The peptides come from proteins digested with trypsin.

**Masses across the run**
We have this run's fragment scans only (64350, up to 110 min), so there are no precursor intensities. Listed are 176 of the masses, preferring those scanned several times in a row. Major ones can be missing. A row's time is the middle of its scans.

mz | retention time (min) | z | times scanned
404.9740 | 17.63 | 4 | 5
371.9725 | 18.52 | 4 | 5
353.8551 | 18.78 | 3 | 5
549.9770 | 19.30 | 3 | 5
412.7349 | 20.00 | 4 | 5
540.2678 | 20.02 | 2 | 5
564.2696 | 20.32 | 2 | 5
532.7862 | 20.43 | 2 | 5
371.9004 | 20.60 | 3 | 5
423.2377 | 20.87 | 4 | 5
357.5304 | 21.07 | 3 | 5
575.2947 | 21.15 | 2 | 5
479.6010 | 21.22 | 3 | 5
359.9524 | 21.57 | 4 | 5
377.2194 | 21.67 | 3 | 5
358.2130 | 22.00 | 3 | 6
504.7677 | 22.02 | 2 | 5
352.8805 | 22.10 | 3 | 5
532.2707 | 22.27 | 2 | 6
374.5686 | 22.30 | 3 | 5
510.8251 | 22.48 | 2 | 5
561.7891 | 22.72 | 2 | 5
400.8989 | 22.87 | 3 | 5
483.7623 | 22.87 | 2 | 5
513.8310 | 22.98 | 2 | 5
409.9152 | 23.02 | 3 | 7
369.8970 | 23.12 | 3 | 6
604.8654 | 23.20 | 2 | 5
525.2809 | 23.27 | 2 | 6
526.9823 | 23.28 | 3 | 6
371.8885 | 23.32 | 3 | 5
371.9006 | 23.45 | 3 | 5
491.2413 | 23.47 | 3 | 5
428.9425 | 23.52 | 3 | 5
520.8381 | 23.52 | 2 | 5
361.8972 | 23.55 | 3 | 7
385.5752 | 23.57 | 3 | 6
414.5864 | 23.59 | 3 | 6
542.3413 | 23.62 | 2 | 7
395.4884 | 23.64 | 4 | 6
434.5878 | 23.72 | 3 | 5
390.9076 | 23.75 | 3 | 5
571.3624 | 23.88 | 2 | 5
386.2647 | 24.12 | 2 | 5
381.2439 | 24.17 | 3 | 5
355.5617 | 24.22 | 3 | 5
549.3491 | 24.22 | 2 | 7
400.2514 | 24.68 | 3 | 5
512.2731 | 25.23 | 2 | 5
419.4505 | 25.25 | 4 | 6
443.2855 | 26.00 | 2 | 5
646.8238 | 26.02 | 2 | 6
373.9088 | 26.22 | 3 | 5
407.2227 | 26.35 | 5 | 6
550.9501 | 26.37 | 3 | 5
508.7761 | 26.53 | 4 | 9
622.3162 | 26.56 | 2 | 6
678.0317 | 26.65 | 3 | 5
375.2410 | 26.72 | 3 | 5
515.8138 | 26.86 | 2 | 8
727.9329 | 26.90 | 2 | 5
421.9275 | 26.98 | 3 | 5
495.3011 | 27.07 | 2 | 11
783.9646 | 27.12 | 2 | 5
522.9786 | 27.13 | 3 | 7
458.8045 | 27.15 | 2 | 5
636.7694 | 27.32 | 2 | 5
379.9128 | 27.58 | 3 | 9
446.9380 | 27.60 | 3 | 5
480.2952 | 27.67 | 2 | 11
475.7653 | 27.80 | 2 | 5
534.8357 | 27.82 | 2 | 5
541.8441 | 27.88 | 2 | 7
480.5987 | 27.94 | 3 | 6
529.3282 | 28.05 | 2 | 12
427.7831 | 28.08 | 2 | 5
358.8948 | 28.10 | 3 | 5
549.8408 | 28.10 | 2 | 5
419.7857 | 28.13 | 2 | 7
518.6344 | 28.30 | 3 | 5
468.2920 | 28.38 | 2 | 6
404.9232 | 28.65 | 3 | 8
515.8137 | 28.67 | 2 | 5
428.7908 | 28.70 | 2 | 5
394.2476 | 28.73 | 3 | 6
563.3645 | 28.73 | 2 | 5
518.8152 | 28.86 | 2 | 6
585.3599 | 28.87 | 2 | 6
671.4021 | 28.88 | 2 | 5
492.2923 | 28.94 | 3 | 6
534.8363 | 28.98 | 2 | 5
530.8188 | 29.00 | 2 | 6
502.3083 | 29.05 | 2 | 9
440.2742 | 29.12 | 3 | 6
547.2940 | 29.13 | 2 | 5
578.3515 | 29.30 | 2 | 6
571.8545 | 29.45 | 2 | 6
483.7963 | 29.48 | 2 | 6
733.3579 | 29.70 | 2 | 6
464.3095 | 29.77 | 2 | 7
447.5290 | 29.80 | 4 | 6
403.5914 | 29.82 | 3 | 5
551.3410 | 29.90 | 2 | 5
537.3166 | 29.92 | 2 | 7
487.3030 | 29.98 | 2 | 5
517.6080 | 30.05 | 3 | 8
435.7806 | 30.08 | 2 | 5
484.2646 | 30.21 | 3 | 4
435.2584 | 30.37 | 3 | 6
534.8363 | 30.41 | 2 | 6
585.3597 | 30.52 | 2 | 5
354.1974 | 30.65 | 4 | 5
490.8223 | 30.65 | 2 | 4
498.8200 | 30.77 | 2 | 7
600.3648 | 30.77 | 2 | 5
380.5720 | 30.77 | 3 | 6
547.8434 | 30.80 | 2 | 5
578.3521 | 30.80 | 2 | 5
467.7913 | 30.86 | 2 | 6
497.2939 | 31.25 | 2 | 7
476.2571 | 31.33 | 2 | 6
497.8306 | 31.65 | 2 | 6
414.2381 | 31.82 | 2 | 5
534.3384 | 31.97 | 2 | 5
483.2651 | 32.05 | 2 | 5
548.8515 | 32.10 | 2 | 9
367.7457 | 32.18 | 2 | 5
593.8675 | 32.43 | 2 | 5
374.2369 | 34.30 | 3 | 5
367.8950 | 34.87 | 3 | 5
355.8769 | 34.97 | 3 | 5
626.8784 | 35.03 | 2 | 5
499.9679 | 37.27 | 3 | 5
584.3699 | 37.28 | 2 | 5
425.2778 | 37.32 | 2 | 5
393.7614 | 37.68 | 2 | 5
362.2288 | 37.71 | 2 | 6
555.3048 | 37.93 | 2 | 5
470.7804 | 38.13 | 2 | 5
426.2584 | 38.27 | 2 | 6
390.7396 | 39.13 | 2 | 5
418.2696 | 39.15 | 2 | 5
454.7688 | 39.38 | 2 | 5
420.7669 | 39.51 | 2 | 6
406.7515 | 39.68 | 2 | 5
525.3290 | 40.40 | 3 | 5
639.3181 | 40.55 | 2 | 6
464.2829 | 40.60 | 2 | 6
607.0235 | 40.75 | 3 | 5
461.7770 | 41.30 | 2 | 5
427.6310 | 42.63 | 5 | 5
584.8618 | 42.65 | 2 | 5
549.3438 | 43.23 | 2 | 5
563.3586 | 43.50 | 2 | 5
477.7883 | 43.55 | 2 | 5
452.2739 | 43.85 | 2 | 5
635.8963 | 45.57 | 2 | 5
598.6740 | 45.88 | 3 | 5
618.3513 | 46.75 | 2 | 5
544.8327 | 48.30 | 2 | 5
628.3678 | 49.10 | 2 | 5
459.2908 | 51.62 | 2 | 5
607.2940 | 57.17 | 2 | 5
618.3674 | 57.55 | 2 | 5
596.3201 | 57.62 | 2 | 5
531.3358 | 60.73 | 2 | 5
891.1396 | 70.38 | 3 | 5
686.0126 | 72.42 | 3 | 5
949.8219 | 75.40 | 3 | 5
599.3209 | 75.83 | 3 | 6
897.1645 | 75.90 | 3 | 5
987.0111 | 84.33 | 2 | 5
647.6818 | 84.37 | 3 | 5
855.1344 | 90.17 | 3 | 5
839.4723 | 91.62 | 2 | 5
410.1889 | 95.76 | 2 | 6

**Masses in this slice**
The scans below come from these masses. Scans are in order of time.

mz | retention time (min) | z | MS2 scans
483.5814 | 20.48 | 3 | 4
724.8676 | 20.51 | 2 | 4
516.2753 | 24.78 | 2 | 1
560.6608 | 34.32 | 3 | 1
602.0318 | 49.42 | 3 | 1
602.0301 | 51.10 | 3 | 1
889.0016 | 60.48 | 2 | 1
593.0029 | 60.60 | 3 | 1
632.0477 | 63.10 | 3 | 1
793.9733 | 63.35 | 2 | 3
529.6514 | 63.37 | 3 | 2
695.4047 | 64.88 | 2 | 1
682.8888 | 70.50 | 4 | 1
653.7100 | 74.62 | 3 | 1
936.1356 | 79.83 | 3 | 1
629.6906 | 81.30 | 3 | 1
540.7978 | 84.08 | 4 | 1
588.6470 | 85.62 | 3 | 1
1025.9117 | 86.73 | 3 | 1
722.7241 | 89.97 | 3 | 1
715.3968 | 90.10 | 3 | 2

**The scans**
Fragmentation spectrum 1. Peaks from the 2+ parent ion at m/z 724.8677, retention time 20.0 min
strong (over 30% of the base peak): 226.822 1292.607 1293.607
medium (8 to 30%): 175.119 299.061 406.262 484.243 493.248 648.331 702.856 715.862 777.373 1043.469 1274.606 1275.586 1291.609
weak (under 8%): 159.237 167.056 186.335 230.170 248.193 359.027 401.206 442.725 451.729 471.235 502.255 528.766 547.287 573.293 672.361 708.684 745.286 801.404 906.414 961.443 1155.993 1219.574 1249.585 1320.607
Best hit: (tmtpro)-THEQ(deam)TTAAER (confidence 99%)
Assignments: y(1) (175.119); b(1) (406.262); b(5)-H2O 2+ (442.725); b(5) 2+ (451.729); b(6)-H2O 2+ (493.248); b(6) 2+ (502.255); b(7)-H2O 2+ (528.766); y(5) (547.287); b(8) 2+ (573.293); y(6) (648.331); b(3) (672.361); precursor-H2O 2+ (715.862); y(7) (777.373); b(4) (801.404); y(8) (906.414); y(9) (1043.469); b(9) (1274.606)

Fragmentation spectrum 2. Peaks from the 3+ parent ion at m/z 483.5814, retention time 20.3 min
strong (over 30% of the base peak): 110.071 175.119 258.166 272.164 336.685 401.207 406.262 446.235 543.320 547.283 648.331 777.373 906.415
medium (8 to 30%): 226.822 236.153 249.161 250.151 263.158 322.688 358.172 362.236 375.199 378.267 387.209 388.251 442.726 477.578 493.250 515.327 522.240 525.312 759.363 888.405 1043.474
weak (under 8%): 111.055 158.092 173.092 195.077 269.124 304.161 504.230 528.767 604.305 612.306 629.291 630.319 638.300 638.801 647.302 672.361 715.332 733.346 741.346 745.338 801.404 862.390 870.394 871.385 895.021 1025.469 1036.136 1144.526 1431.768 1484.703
Same neutral mass as scan 1, at another charge and at about the same time. The peaks in common include scan 1's b(3), b(4), y(1), y(5), y(6), y(7), y(8) and y(9).
Best hit: (tmtpro)-THEQ(deam)TTAAER (confidence 99%)
Assignments: immonium H (110.071); y(1)-NH3 (158.092); int TA (173.092); y(1) (175.119); b(2)-H2O 2+ (263.158); b(2) 2+ (272.164); y(2) (304.161); b(3) 2+ (336.685); y(3)-NH3 (358.172); y(3) (375.199); a(1) (378.267); b(4) 2+ (401.207); b(1) (406.262); b(5)-H2O 2+ (442.726); y(4) (446.235); precursor-H2O 3+ (477.578); b(6)-H2O 2+ (493.250); a(2) (515.327); y(9) 2+ (522.240); b(2)-H2O (525.312); b(7)-H2O 2+ (528.767); b(2) (543.320); y(5) (547.283); y(6)-H2O (630.319); y(6) (648.331); b(3) (672.361); y(7)-H2O (759.363); y(7) (777.373); b(4) (801.404); y(8)-H2O (888.405); y(8) (906.415); y(9)-H2O (1025.469); y(9) (1043.474)

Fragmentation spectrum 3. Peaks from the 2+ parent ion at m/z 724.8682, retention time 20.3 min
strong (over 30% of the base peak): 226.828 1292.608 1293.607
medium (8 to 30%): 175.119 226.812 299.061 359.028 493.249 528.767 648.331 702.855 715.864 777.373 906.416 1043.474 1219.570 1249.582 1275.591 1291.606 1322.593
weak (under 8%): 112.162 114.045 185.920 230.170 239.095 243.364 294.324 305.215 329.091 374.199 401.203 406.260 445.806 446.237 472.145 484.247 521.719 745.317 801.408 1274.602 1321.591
Same neutral mass as scan 2, at another charge and at about the same time. The peaks in common include that scan's b(1), b(4), y(1), y(4), y(6), y(7), y(8) and y(9).
Best hit: (tmtpro)-THEQ(deam)TTAAER (confidence 99%)
Assignments: y(1) (175.119); whole tag (305.215); b(1) (406.260); y(4) (446.237); b(6)-H2O 2+ (493.249); b(7)-H2O 2+ (528.767); y(6) (648.331); precursor-H2O 2+ (715.864); y(7) (777.373); b(4) (801.408); y(8) (906.416); y(9) (1043.474); b(9) (1274.602)

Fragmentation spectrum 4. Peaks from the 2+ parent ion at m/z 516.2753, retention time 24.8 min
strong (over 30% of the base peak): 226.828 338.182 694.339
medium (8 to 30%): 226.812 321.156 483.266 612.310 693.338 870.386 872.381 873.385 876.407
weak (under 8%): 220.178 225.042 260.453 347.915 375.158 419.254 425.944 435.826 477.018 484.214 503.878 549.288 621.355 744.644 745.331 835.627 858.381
Best hit: (tmtpro)-DEPGPGR (confidence 50%)
Assignments: y(5) (483.266); b(2) (549.288); y(6) (612.310)

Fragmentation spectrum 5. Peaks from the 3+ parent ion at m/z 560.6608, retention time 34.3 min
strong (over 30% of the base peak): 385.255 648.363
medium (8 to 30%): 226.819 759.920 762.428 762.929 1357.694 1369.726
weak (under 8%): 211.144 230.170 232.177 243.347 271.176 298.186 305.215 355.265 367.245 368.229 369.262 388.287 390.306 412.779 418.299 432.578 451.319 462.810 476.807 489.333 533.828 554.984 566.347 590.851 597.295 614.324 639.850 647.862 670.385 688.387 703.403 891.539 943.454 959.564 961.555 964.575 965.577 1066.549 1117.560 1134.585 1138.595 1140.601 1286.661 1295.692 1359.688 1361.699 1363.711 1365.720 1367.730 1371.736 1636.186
Best hit: (tmtpro)-K(tmtpro)SQNNDPIR (confidence 99%)
Assignments: int PI (211.144); y(2)-NH3 (271.176); whole tag (305.215); y(3)-H2O (367.245); y(3)-NH3 (368.229); b(1) 2+ (369.262); y(3) (385.255); b(2) 2+ (412.779); b(3) 2+ (476.807); b(4) 2+ (533.828); precursor-NH3 3+ (554.984); b(5) 2+ (590.851); y(5)-NH3 (597.295); y(5) (614.324); b(6)-NH3 2+ (639.850); b(6) 2+ (648.363); y(8) (943.454)

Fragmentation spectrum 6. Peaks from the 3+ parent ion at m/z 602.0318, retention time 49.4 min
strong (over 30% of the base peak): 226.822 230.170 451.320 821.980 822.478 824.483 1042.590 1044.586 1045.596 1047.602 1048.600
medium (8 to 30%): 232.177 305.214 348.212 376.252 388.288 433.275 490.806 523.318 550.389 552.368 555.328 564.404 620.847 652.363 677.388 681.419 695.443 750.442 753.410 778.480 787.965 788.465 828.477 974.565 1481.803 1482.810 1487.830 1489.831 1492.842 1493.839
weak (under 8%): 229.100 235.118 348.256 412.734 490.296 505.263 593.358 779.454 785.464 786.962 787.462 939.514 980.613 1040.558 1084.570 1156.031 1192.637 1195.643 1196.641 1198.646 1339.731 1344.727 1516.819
Best hit: (tmtpro)-QK(tmtpro)DEMIK(tmtpro) (confidence 99%)
Assignments: whole tag (305.214); b(1) (433.275); y(1) (451.320); b(3) 2+ (490.806); b(4) 2+ (555.328); y(2) (564.404); b(5) 2+ (620.847); b(6) 2+ (677.388); y(3) (695.443); y(4) (824.483); y(5) (939.514)

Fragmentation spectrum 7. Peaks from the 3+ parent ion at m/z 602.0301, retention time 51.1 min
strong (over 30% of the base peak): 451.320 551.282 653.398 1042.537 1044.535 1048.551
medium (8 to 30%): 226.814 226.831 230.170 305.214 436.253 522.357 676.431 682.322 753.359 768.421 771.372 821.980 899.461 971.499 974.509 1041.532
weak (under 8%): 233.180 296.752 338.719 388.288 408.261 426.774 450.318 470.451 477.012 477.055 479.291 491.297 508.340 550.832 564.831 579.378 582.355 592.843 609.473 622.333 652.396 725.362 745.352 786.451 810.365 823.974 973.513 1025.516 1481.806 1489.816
Best hit: (tmtpro)-K(tmtpro)DEFPAGK(tmtpro) (confidence 90%)
Assignments: whole tag (305.214); y(4) 2+ (338.719); b(2) 2+ (426.774); y(1) (451.320); b(3) 2+ (491.297); y(2) (508.340); b(4) 2+ (564.831); y(3) (579.378); y(4) (676.431)

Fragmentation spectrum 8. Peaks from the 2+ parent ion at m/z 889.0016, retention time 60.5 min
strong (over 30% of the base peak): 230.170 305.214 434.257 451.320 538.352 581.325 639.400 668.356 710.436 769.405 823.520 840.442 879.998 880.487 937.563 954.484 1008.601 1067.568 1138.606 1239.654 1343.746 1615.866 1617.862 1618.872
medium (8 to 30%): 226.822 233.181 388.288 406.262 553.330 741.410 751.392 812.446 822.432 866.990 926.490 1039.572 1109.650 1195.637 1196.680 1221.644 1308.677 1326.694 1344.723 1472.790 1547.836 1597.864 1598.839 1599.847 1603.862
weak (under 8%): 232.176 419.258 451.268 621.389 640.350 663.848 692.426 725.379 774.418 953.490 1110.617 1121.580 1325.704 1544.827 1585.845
Best hit: (tmtpro)-EFSTANLATSK(tmtpro) (confidence 99%)
Assignments: whole tag (305.214); a(1) (406.262); b(1) (434.257); y(1) (451.320); y(2) (538.352); a(2) (553.330); b(2) (581.325); y(3)-H2O (621.389); y(3) (639.400); b(3) (668.356); y(4)-H2O (692.426); y(4) (710.436); a(4) (741.410); b(4)-H2O (751.392); b(4) (769.405); a(5) (812.446); b(5)-H2O (822.432); y(5) (823.520); b(5) (840.442); precursor-H2O 2+ (879.998); precursor-NH3 2+ (880.487); a(6) (926.490); y(6) (937.563); b(6) (954.484); y(7) (1008.601); a(7) (1039.572); b(7) (1067.568); y(8) (1109.650); a(8) (1110.617); b(8)-NH3 (1121.580); b(8) (1138.606); y(9) (1196.680); b(9)-H2O (1221.644); b(9) (1239.654); b(10)-H2O (1308.677); b(10) (1326.694); y(10) (1343.746)

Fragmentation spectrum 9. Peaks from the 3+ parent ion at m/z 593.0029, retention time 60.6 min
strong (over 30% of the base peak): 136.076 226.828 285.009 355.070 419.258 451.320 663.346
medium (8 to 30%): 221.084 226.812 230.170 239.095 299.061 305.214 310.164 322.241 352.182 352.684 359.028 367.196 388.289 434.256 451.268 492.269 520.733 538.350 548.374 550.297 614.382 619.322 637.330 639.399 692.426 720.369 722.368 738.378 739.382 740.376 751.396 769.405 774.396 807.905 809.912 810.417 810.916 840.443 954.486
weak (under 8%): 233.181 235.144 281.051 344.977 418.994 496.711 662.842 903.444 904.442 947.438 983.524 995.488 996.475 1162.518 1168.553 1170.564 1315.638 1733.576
Same neutral mass as scan 8, at another charge and at about the same time. Shared peaks include that scan's b(1), b(4), b(5), b(6), y(1), y(2) and y(3).
Best hit: (tmtpro)-EFSTANLATSK(tmtpro) (confidence 99%)
Assignments: whole tag (305.214); b(1) (434.256); y(1) (451.320); y(2) (538.350); y(3) (639.399); y(4)-H2O (692.426); b(4)-H2O (751.396); b(4) (769.405); b(5) (840.443); b(6) (954.486)

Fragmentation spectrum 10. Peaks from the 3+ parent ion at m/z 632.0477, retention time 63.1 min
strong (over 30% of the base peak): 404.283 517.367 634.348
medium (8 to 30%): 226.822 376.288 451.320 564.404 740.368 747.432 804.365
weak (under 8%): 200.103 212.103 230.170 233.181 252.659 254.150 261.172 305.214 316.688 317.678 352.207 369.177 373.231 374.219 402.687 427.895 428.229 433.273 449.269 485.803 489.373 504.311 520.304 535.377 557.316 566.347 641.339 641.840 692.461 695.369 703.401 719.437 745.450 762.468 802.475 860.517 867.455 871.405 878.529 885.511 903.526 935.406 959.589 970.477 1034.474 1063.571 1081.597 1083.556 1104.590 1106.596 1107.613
Best hit: (tmtpro)-QAQIGTIDAQIK(tmtpro) (confidence 99%)
Assignments: whole tag (305.214); b(1) (433.273); y(1) (451.320); b(2) (504.311); y(2) (564.404); y(3) (692.461); b(4) (745.450); b(5) (802.475); y(5)-H2O (860.517); y(5) (878.529); b(6)-H2O (885.511); b(6) (903.526)
Another precursor seems to contribute: (tmtpro)-GSANILVMPNM(ox)EAAR (3+), giving b(2) (449.269); b(3) (520.304); b(4) (634.348); b(5) (747.432); y(7) (804.365); y(8) (935.406); b(7) (959.589); y(9) (1034.474)

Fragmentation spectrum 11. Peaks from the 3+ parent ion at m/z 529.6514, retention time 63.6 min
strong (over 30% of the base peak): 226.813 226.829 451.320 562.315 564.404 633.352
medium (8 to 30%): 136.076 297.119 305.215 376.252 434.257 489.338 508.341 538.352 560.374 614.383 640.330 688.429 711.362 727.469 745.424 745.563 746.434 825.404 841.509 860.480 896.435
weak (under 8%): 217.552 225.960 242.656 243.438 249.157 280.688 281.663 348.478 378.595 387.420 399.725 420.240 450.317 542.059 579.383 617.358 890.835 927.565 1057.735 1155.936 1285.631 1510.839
Best hit: (tmtpro)-EQAINYLK(tmtpro) (confidence 99%)
Assignments: immonium Y (136.076); whole tag (305.215); b(1) (434.257); y(1) (451.320); b(2) (562.315); y(2) (564.404); b(3) (633.352); y(3) (727.469); b(4) (746.434); y(4) (841.509); b(5) (860.480)

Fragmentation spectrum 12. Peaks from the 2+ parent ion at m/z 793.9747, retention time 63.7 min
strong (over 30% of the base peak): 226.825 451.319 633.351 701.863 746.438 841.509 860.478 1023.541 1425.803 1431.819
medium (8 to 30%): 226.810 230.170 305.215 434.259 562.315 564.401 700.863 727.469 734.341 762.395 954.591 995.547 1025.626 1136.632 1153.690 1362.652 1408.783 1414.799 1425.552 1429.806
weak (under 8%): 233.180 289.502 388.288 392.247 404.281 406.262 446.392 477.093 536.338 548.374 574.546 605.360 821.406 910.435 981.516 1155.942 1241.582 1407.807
Same neutral mass as scan 11, in a different charge state and at about the same time. Shared peaks include that scan's b(2), b(3), b(4), b(5), y(1), y(2), y(3) and y(4).
Best hit: (tmtpro)-EQAINYLK(tmtpro) (confidence 99%)
Assignments: whole tag (305.215); a(1) (406.262); b(1) (434.259); y(1) (451.319); b(2) (562.315); y(2) (564.401); a(3) (605.360); b(3) (633.351); y(3) (727.469); b(4) (746.438); y(4) (841.509); b(5) (860.478); y(5) (954.591); a(6) (995.547); b(6) (1023.541); y(6) (1025.626); b(7) (1136.632); y(7) (1153.690)

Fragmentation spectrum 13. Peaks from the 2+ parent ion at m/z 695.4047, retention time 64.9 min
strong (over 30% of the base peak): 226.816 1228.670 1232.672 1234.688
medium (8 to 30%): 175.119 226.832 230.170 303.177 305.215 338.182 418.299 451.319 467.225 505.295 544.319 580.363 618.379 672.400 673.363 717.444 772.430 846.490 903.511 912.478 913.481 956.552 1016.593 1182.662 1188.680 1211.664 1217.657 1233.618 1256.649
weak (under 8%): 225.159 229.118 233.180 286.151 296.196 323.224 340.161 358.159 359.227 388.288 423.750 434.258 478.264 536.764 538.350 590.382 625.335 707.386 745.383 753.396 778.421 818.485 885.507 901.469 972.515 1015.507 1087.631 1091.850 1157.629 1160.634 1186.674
Best hit: (tmtpro)-T(fo)AIVEGLAQR (confidence 90%)
Assignments: y(1) (175.119); y(2)-NH3 (286.151); y(2) (303.177); whole tag (305.215); b(1) (434.258); b(2) (505.295); y(5) (544.319); a(3) (590.382); b(3) (618.379); y(6) (673.363); b(4) (717.444); y(7) (772.430); b(5) (846.490); y(8) (885.507); b(6) (903.511); y(9) (956.552); b(7) (1016.593); b(8) (1087.631)

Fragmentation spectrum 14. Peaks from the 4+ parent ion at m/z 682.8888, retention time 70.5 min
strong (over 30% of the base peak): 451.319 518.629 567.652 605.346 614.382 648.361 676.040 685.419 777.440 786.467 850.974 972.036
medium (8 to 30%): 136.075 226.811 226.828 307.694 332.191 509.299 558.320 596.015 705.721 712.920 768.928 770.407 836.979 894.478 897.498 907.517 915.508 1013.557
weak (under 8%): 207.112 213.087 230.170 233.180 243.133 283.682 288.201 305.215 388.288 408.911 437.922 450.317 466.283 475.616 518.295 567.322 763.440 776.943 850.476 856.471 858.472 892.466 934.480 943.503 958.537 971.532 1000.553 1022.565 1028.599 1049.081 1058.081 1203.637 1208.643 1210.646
Best hit: (tmtpro)-RSDK(tmtpro)ESLEFLETAYK(tmtpro) (confidence 99%)
Assignments: immonium Y (136.075); int LE (243.133); whole tag (305.215); y(2) 2+ (307.694); b(3) 2+ (332.191); b(5) 3+ (408.911); b(6) 3+ (437.922); y(1) (451.319); b(7) 3+ (475.616); b(8) 3+ (518.629); b(9) 3+ (567.652); b(10) 3+ (605.346); y(2) (614.382); b(11) 3+ (648.361); y(3) (685.419); b(13) 3+ (705.721); b(7) 2+ (712.920); b(8)-NH3 2+ (768.928); b(8) 2+ (777.440); y(4) (786.467); b(9) 2+ (850.974); y(5)-H2O (897.498); b(10) 2+ (907.517); y(5) (915.508); b(11) 2+ (972.036); b(12)-H2O 2+ (1013.557); b(12) 2+ (1022.565); y(6) (1028.599); b(13)-H2O 2+ (1049.081); b(13) 2+ (1058.081)

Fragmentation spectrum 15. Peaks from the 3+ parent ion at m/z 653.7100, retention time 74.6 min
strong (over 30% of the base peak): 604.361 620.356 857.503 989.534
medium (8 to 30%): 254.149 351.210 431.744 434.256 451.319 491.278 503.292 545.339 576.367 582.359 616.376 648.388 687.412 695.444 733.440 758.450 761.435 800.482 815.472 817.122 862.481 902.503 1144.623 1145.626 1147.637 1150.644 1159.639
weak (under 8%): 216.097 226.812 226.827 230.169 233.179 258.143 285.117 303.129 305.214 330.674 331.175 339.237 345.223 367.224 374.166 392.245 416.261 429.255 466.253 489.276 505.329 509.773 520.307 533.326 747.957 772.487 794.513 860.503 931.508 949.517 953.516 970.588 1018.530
Best hit: (tmtpro)-EGIPVGISSGAAISAGLR (confidence 99%)
Assignments: int SGA (216.097); int PVG (254.149); int GIS (258.143); int SSGA (303.129); whole tag (305.214); y(3) (345.223); y(4) (416.261); b(1) (434.256); b(2) (491.278); y(5) (503.292); a(3) (576.367); b(3) (604.361); y(6) (616.376); y(7) (687.412); y(8) (758.450); a(5) (772.487); b(5) (800.482); y(9) (815.472); b(6) (857.503); y(10) (902.503); b(7) (970.588); y(11) (989.534); y(13) (1159.639)

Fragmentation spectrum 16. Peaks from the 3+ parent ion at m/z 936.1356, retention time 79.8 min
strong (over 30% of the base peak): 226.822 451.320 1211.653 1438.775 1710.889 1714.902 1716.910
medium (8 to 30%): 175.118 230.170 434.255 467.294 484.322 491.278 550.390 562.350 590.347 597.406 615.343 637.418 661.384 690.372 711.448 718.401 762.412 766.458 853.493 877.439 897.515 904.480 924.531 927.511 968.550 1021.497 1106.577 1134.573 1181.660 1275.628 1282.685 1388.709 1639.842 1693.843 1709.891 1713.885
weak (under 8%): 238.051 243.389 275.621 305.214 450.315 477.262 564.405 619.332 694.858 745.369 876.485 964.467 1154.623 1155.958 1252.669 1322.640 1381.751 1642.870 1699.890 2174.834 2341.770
Best hit: (tmtpro)-YFFN(deam)SGISSSDGDSLASESVK(tmtpro) (confidence 99%)
Assignments: whole tag (305.214); y(1) (451.320); y(2) (550.390); b(2) (615.343); y(3) (637.418); b(3) (762.412); y(4) (766.458); y(5) (853.493); b(4) (877.439); y(6) (924.531); b(5) (964.467); b(6) (1021.497); a(7) (1106.577); b(7) (1134.573)

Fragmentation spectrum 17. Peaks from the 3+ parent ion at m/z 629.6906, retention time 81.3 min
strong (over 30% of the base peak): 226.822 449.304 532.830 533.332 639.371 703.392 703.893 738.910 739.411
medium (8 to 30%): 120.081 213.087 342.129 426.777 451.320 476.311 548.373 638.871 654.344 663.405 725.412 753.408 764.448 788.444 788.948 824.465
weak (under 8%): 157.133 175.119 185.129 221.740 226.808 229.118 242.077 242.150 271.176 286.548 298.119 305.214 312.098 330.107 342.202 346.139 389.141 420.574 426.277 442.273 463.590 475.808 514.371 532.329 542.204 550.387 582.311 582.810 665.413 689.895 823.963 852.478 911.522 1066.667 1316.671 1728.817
Best hit: no peptide assigned

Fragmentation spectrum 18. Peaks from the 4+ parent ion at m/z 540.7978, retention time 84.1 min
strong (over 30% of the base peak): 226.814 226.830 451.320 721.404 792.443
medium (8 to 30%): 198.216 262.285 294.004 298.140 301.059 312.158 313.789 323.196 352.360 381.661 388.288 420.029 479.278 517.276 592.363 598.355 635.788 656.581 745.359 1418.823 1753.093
Best hit: (tmtpro)-SSLEAVVDTLDQM(ox)K(tmtpro) (confidence 90%)
Assignments: y(1) (451.320); b(2) (479.278); b(3) (592.363); y(2) (598.355); b(4) (721.404); b(5) (792.443)

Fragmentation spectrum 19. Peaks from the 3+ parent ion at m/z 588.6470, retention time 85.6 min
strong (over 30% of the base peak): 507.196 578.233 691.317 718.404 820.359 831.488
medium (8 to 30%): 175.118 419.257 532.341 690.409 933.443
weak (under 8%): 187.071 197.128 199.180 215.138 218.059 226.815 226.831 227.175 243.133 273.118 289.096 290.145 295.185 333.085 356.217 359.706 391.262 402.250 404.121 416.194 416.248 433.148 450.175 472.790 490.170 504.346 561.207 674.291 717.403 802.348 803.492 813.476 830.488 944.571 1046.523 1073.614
Best hit: (tmtpro)-NIGEILELAGC(cam)DR (confidence 99%)
Assignments: y(1) (175.118); int GE (187.071); int IL-CO (199.180); int EI-CO (215.138); int GC(cam) (218.059); int IL (227.175); int EI (243.133); y(2)-NH3 (273.118); int AGC(cam) (289.096); y(2) (290.145); int GC(cam)D (333.085); int EIL (356.217); a(1) (391.262); int AGC(cam)D (404.121); b(1) (419.257); y(3)-NH3 (433.148); y(3) (450.175); y(4)-NH3 (490.170); a(2) (504.346); y(4) (507.196); b(2) (532.341); y(5)-NH3 (561.207); y(5) (578.233); y(6)-NH3 (674.291); a(4) (690.409); y(6) (691.317); b(4) (718.404); y(7)-H2O (802.348); a(5) (803.492); b(5)-H2O (813.476); y(7) (820.359); b(5) (831.488); y(8) (933.443); b(6) (944.571); y(9) (1046.523); b(7) (1073.614)

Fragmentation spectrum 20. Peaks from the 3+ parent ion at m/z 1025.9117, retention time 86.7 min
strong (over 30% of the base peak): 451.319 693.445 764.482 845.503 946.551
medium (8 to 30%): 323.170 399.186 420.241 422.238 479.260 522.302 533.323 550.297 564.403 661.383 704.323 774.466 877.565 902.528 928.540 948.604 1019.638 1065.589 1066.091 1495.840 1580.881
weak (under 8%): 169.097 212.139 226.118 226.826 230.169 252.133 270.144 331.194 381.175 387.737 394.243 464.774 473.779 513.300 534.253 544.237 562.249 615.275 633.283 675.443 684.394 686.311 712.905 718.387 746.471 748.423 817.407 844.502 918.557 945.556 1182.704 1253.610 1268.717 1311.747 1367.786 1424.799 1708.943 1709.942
Best hit: (tmtpro)-DIQLATPPQVGAPATEYAALAELK(tmtpro) (confidence 99%)
Assignments: int AP (169.097); int PQ (226.118); int ATP-H2O (252.133); int ATP (270.144); int PPQ (323.170); int PATE (399.186); b(1) (420.241); int PPQV (422.238); y(1) (451.319); int PPQVG (479.260); b(2) (533.323); int PPQVGA (550.297); int PATEY (562.249); y(2) (564.403); int PATEYA (633.283); b(3) (661.383); y(3) (693.445); y(4)-H2O (746.471); y(4) (764.482); b(4) (774.466); b(5) (845.503); y(5) (877.565); a(6) (918.557); b(6)-H2O (928.540); b(6) (946.551); y(6) (948.604); y(7) (1019.638); y(18) 2+ (1065.589); y(18) 2+ isotope (1066.091); y(8) (1182.704); b(9) (1268.717); y(9) (1311.747); b(10) (1367.786); b(11) (1424.799); b(12) (1495.840); y(12) (1580.881); y(14) (1708.943); y(14) isotope (1709.942)

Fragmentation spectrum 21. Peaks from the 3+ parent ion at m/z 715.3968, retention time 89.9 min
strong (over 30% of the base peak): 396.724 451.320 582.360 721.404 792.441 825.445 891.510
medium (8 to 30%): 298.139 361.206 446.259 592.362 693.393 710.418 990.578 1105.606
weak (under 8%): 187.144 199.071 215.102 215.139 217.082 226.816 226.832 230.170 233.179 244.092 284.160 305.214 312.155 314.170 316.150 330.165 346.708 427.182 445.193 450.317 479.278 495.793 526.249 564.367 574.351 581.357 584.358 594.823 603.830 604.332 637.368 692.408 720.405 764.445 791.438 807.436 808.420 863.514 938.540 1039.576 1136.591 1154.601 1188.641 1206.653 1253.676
Against scan 18, the neutral mass is about 15.99 Da lighter. Recurring here: that scan's b(2), b(3), b(4), b(5) and y(1). Shifted by that mass: scan 18's y(2) to 582.360.
Best hit: (tmtpro)-SSLEAVVDTLDQMK(tmtpro) (confidence 99%)
Assignments: int TL-CO (187.144); int DT-H2O (199.071); int VD (215.102); int TL (215.139); int DT (217.082); int DQ (244.092); int VDT-H2O (298.139); whole tag (305.214); int SLE-H2O (312.155); int LEA (314.170); int VDT (316.150); int SLE (330.165); int DTLD (445.193); y(1) (451.320); b(2) (479.278); a(3) (564.367); b(3)-H2O (574.351); y(2) (582.360); b(3) (592.362); y(3)-H2O (692.408); y(3)-NH3 (693.393); y(3) (710.418); b(4) (721.404); a(5) (764.445); b(5) (792.441); y(4)-H2O (807.436); y(4)-NH3 (808.420); y(4) (825.445); a(6) (863.514); b(6) (891.510); b(7) (990.578); y(6) (1039.576); b(8) (1105.606); y(7)-H2O (1136.591); y(7) (1154.601); b(9)-H2O (1188.641); b(9) (1206.653); y(8) (1253.676)

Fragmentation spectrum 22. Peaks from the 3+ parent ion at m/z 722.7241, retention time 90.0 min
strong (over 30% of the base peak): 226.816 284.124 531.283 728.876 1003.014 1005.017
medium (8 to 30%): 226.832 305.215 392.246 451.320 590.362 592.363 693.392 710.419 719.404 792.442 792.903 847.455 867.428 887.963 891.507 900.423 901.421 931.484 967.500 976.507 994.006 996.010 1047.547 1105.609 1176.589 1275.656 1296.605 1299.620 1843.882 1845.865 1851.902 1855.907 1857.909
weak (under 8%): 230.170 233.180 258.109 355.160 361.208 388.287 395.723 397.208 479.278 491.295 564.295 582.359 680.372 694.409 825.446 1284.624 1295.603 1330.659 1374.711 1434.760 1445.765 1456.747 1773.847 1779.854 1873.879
Relative to scan 21, this peptide measures about 21.98 Da heavier. Recurring here: that scan's b(2), b(3), b(5), b(6), b(8), y(1), y(2) and y(3). Shifted by that mass: scan 21's y(7) to 1176.589, y(8) to 1275.656.
Best hit: (tmtpro)-SSLEAVVDTLDQMK(tmtpro) plus a sodium ion in place of a proton (+21.982 Da), site not determined (confidence 90%)
Assignments: whole tag (305.215); b(1) (392.246); y(1) (451.320); b(2) (479.278); y(6) 2+ (531.283); y(2) (582.359); b(3) (592.363); y(3)-NH3 (693.392); y(3) (710.419); b(5) (792.442); y(13) 2+ (887.963); b(6) (891.507); b(8) (1105.609); y(7) (1176.589); y(8) (1275.656); y(9) (1374.711); y(10) (1445.765); b(11) (1456.747)

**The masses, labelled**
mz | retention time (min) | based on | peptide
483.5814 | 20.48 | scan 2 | (tmtpro)-THEQ(deam)TTAAER
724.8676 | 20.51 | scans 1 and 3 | (tmtpro)-THEQ(deam)TTAAER
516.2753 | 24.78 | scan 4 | (tmtpro)-DEPGPGR (only a guess)
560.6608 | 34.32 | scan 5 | (tmtpro)-K(tmtpro)SQNNDPIR
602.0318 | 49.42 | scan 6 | (tmtpro)-QK(tmtpro)DEMIK(tmtpro)
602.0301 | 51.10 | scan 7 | (tmtpro)-K(tmtpro)DEFPAGK(tmtpro)
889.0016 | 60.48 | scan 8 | (tmtpro)-EFSTANLATSK(tmtpro)
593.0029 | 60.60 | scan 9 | (tmtpro)-EFSTANLATSK(tmtpro)
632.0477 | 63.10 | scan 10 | (tmtpro)-QAQIGTIDAQIK(tmtpro)
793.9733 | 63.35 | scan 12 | (tmtpro)-EQAINYLK(tmtpro)
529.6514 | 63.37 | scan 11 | (tmtpro)-EQAINYLK(tmtpro)
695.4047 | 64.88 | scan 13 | (tmtpro)-T(fo)AIVEGLAQR
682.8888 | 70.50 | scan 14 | (tmtpro)-RSDK(tmtpro)ESLEFLETAYK(tmtpro)
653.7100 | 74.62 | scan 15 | (tmtpro)-EGIPVGISSGAAISAGLR
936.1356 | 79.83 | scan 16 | (tmtpro)-YFFN(deam)SGISSSDGDSLASESVK(tmtpro)
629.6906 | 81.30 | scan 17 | unknown
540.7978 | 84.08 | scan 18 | (tmtpro)-SSLEAVVDTLDQM(ox)K(tmtpro)
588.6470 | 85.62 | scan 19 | (tmtpro)-NIGEILELAGC(cam)DR
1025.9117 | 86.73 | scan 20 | (tmtpro)-DIQLATPPQVGAPATEYAALAELK(tmtpro)
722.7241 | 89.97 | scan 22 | (tmtpro)-SSLEAVVDTLDQMK(tmtpro) with a sodium ion in place of a proton (+21.982 Da); the site is not settled
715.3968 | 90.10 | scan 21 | (tmtpro)-SSLEAVVDTLDQMK(tmtpro)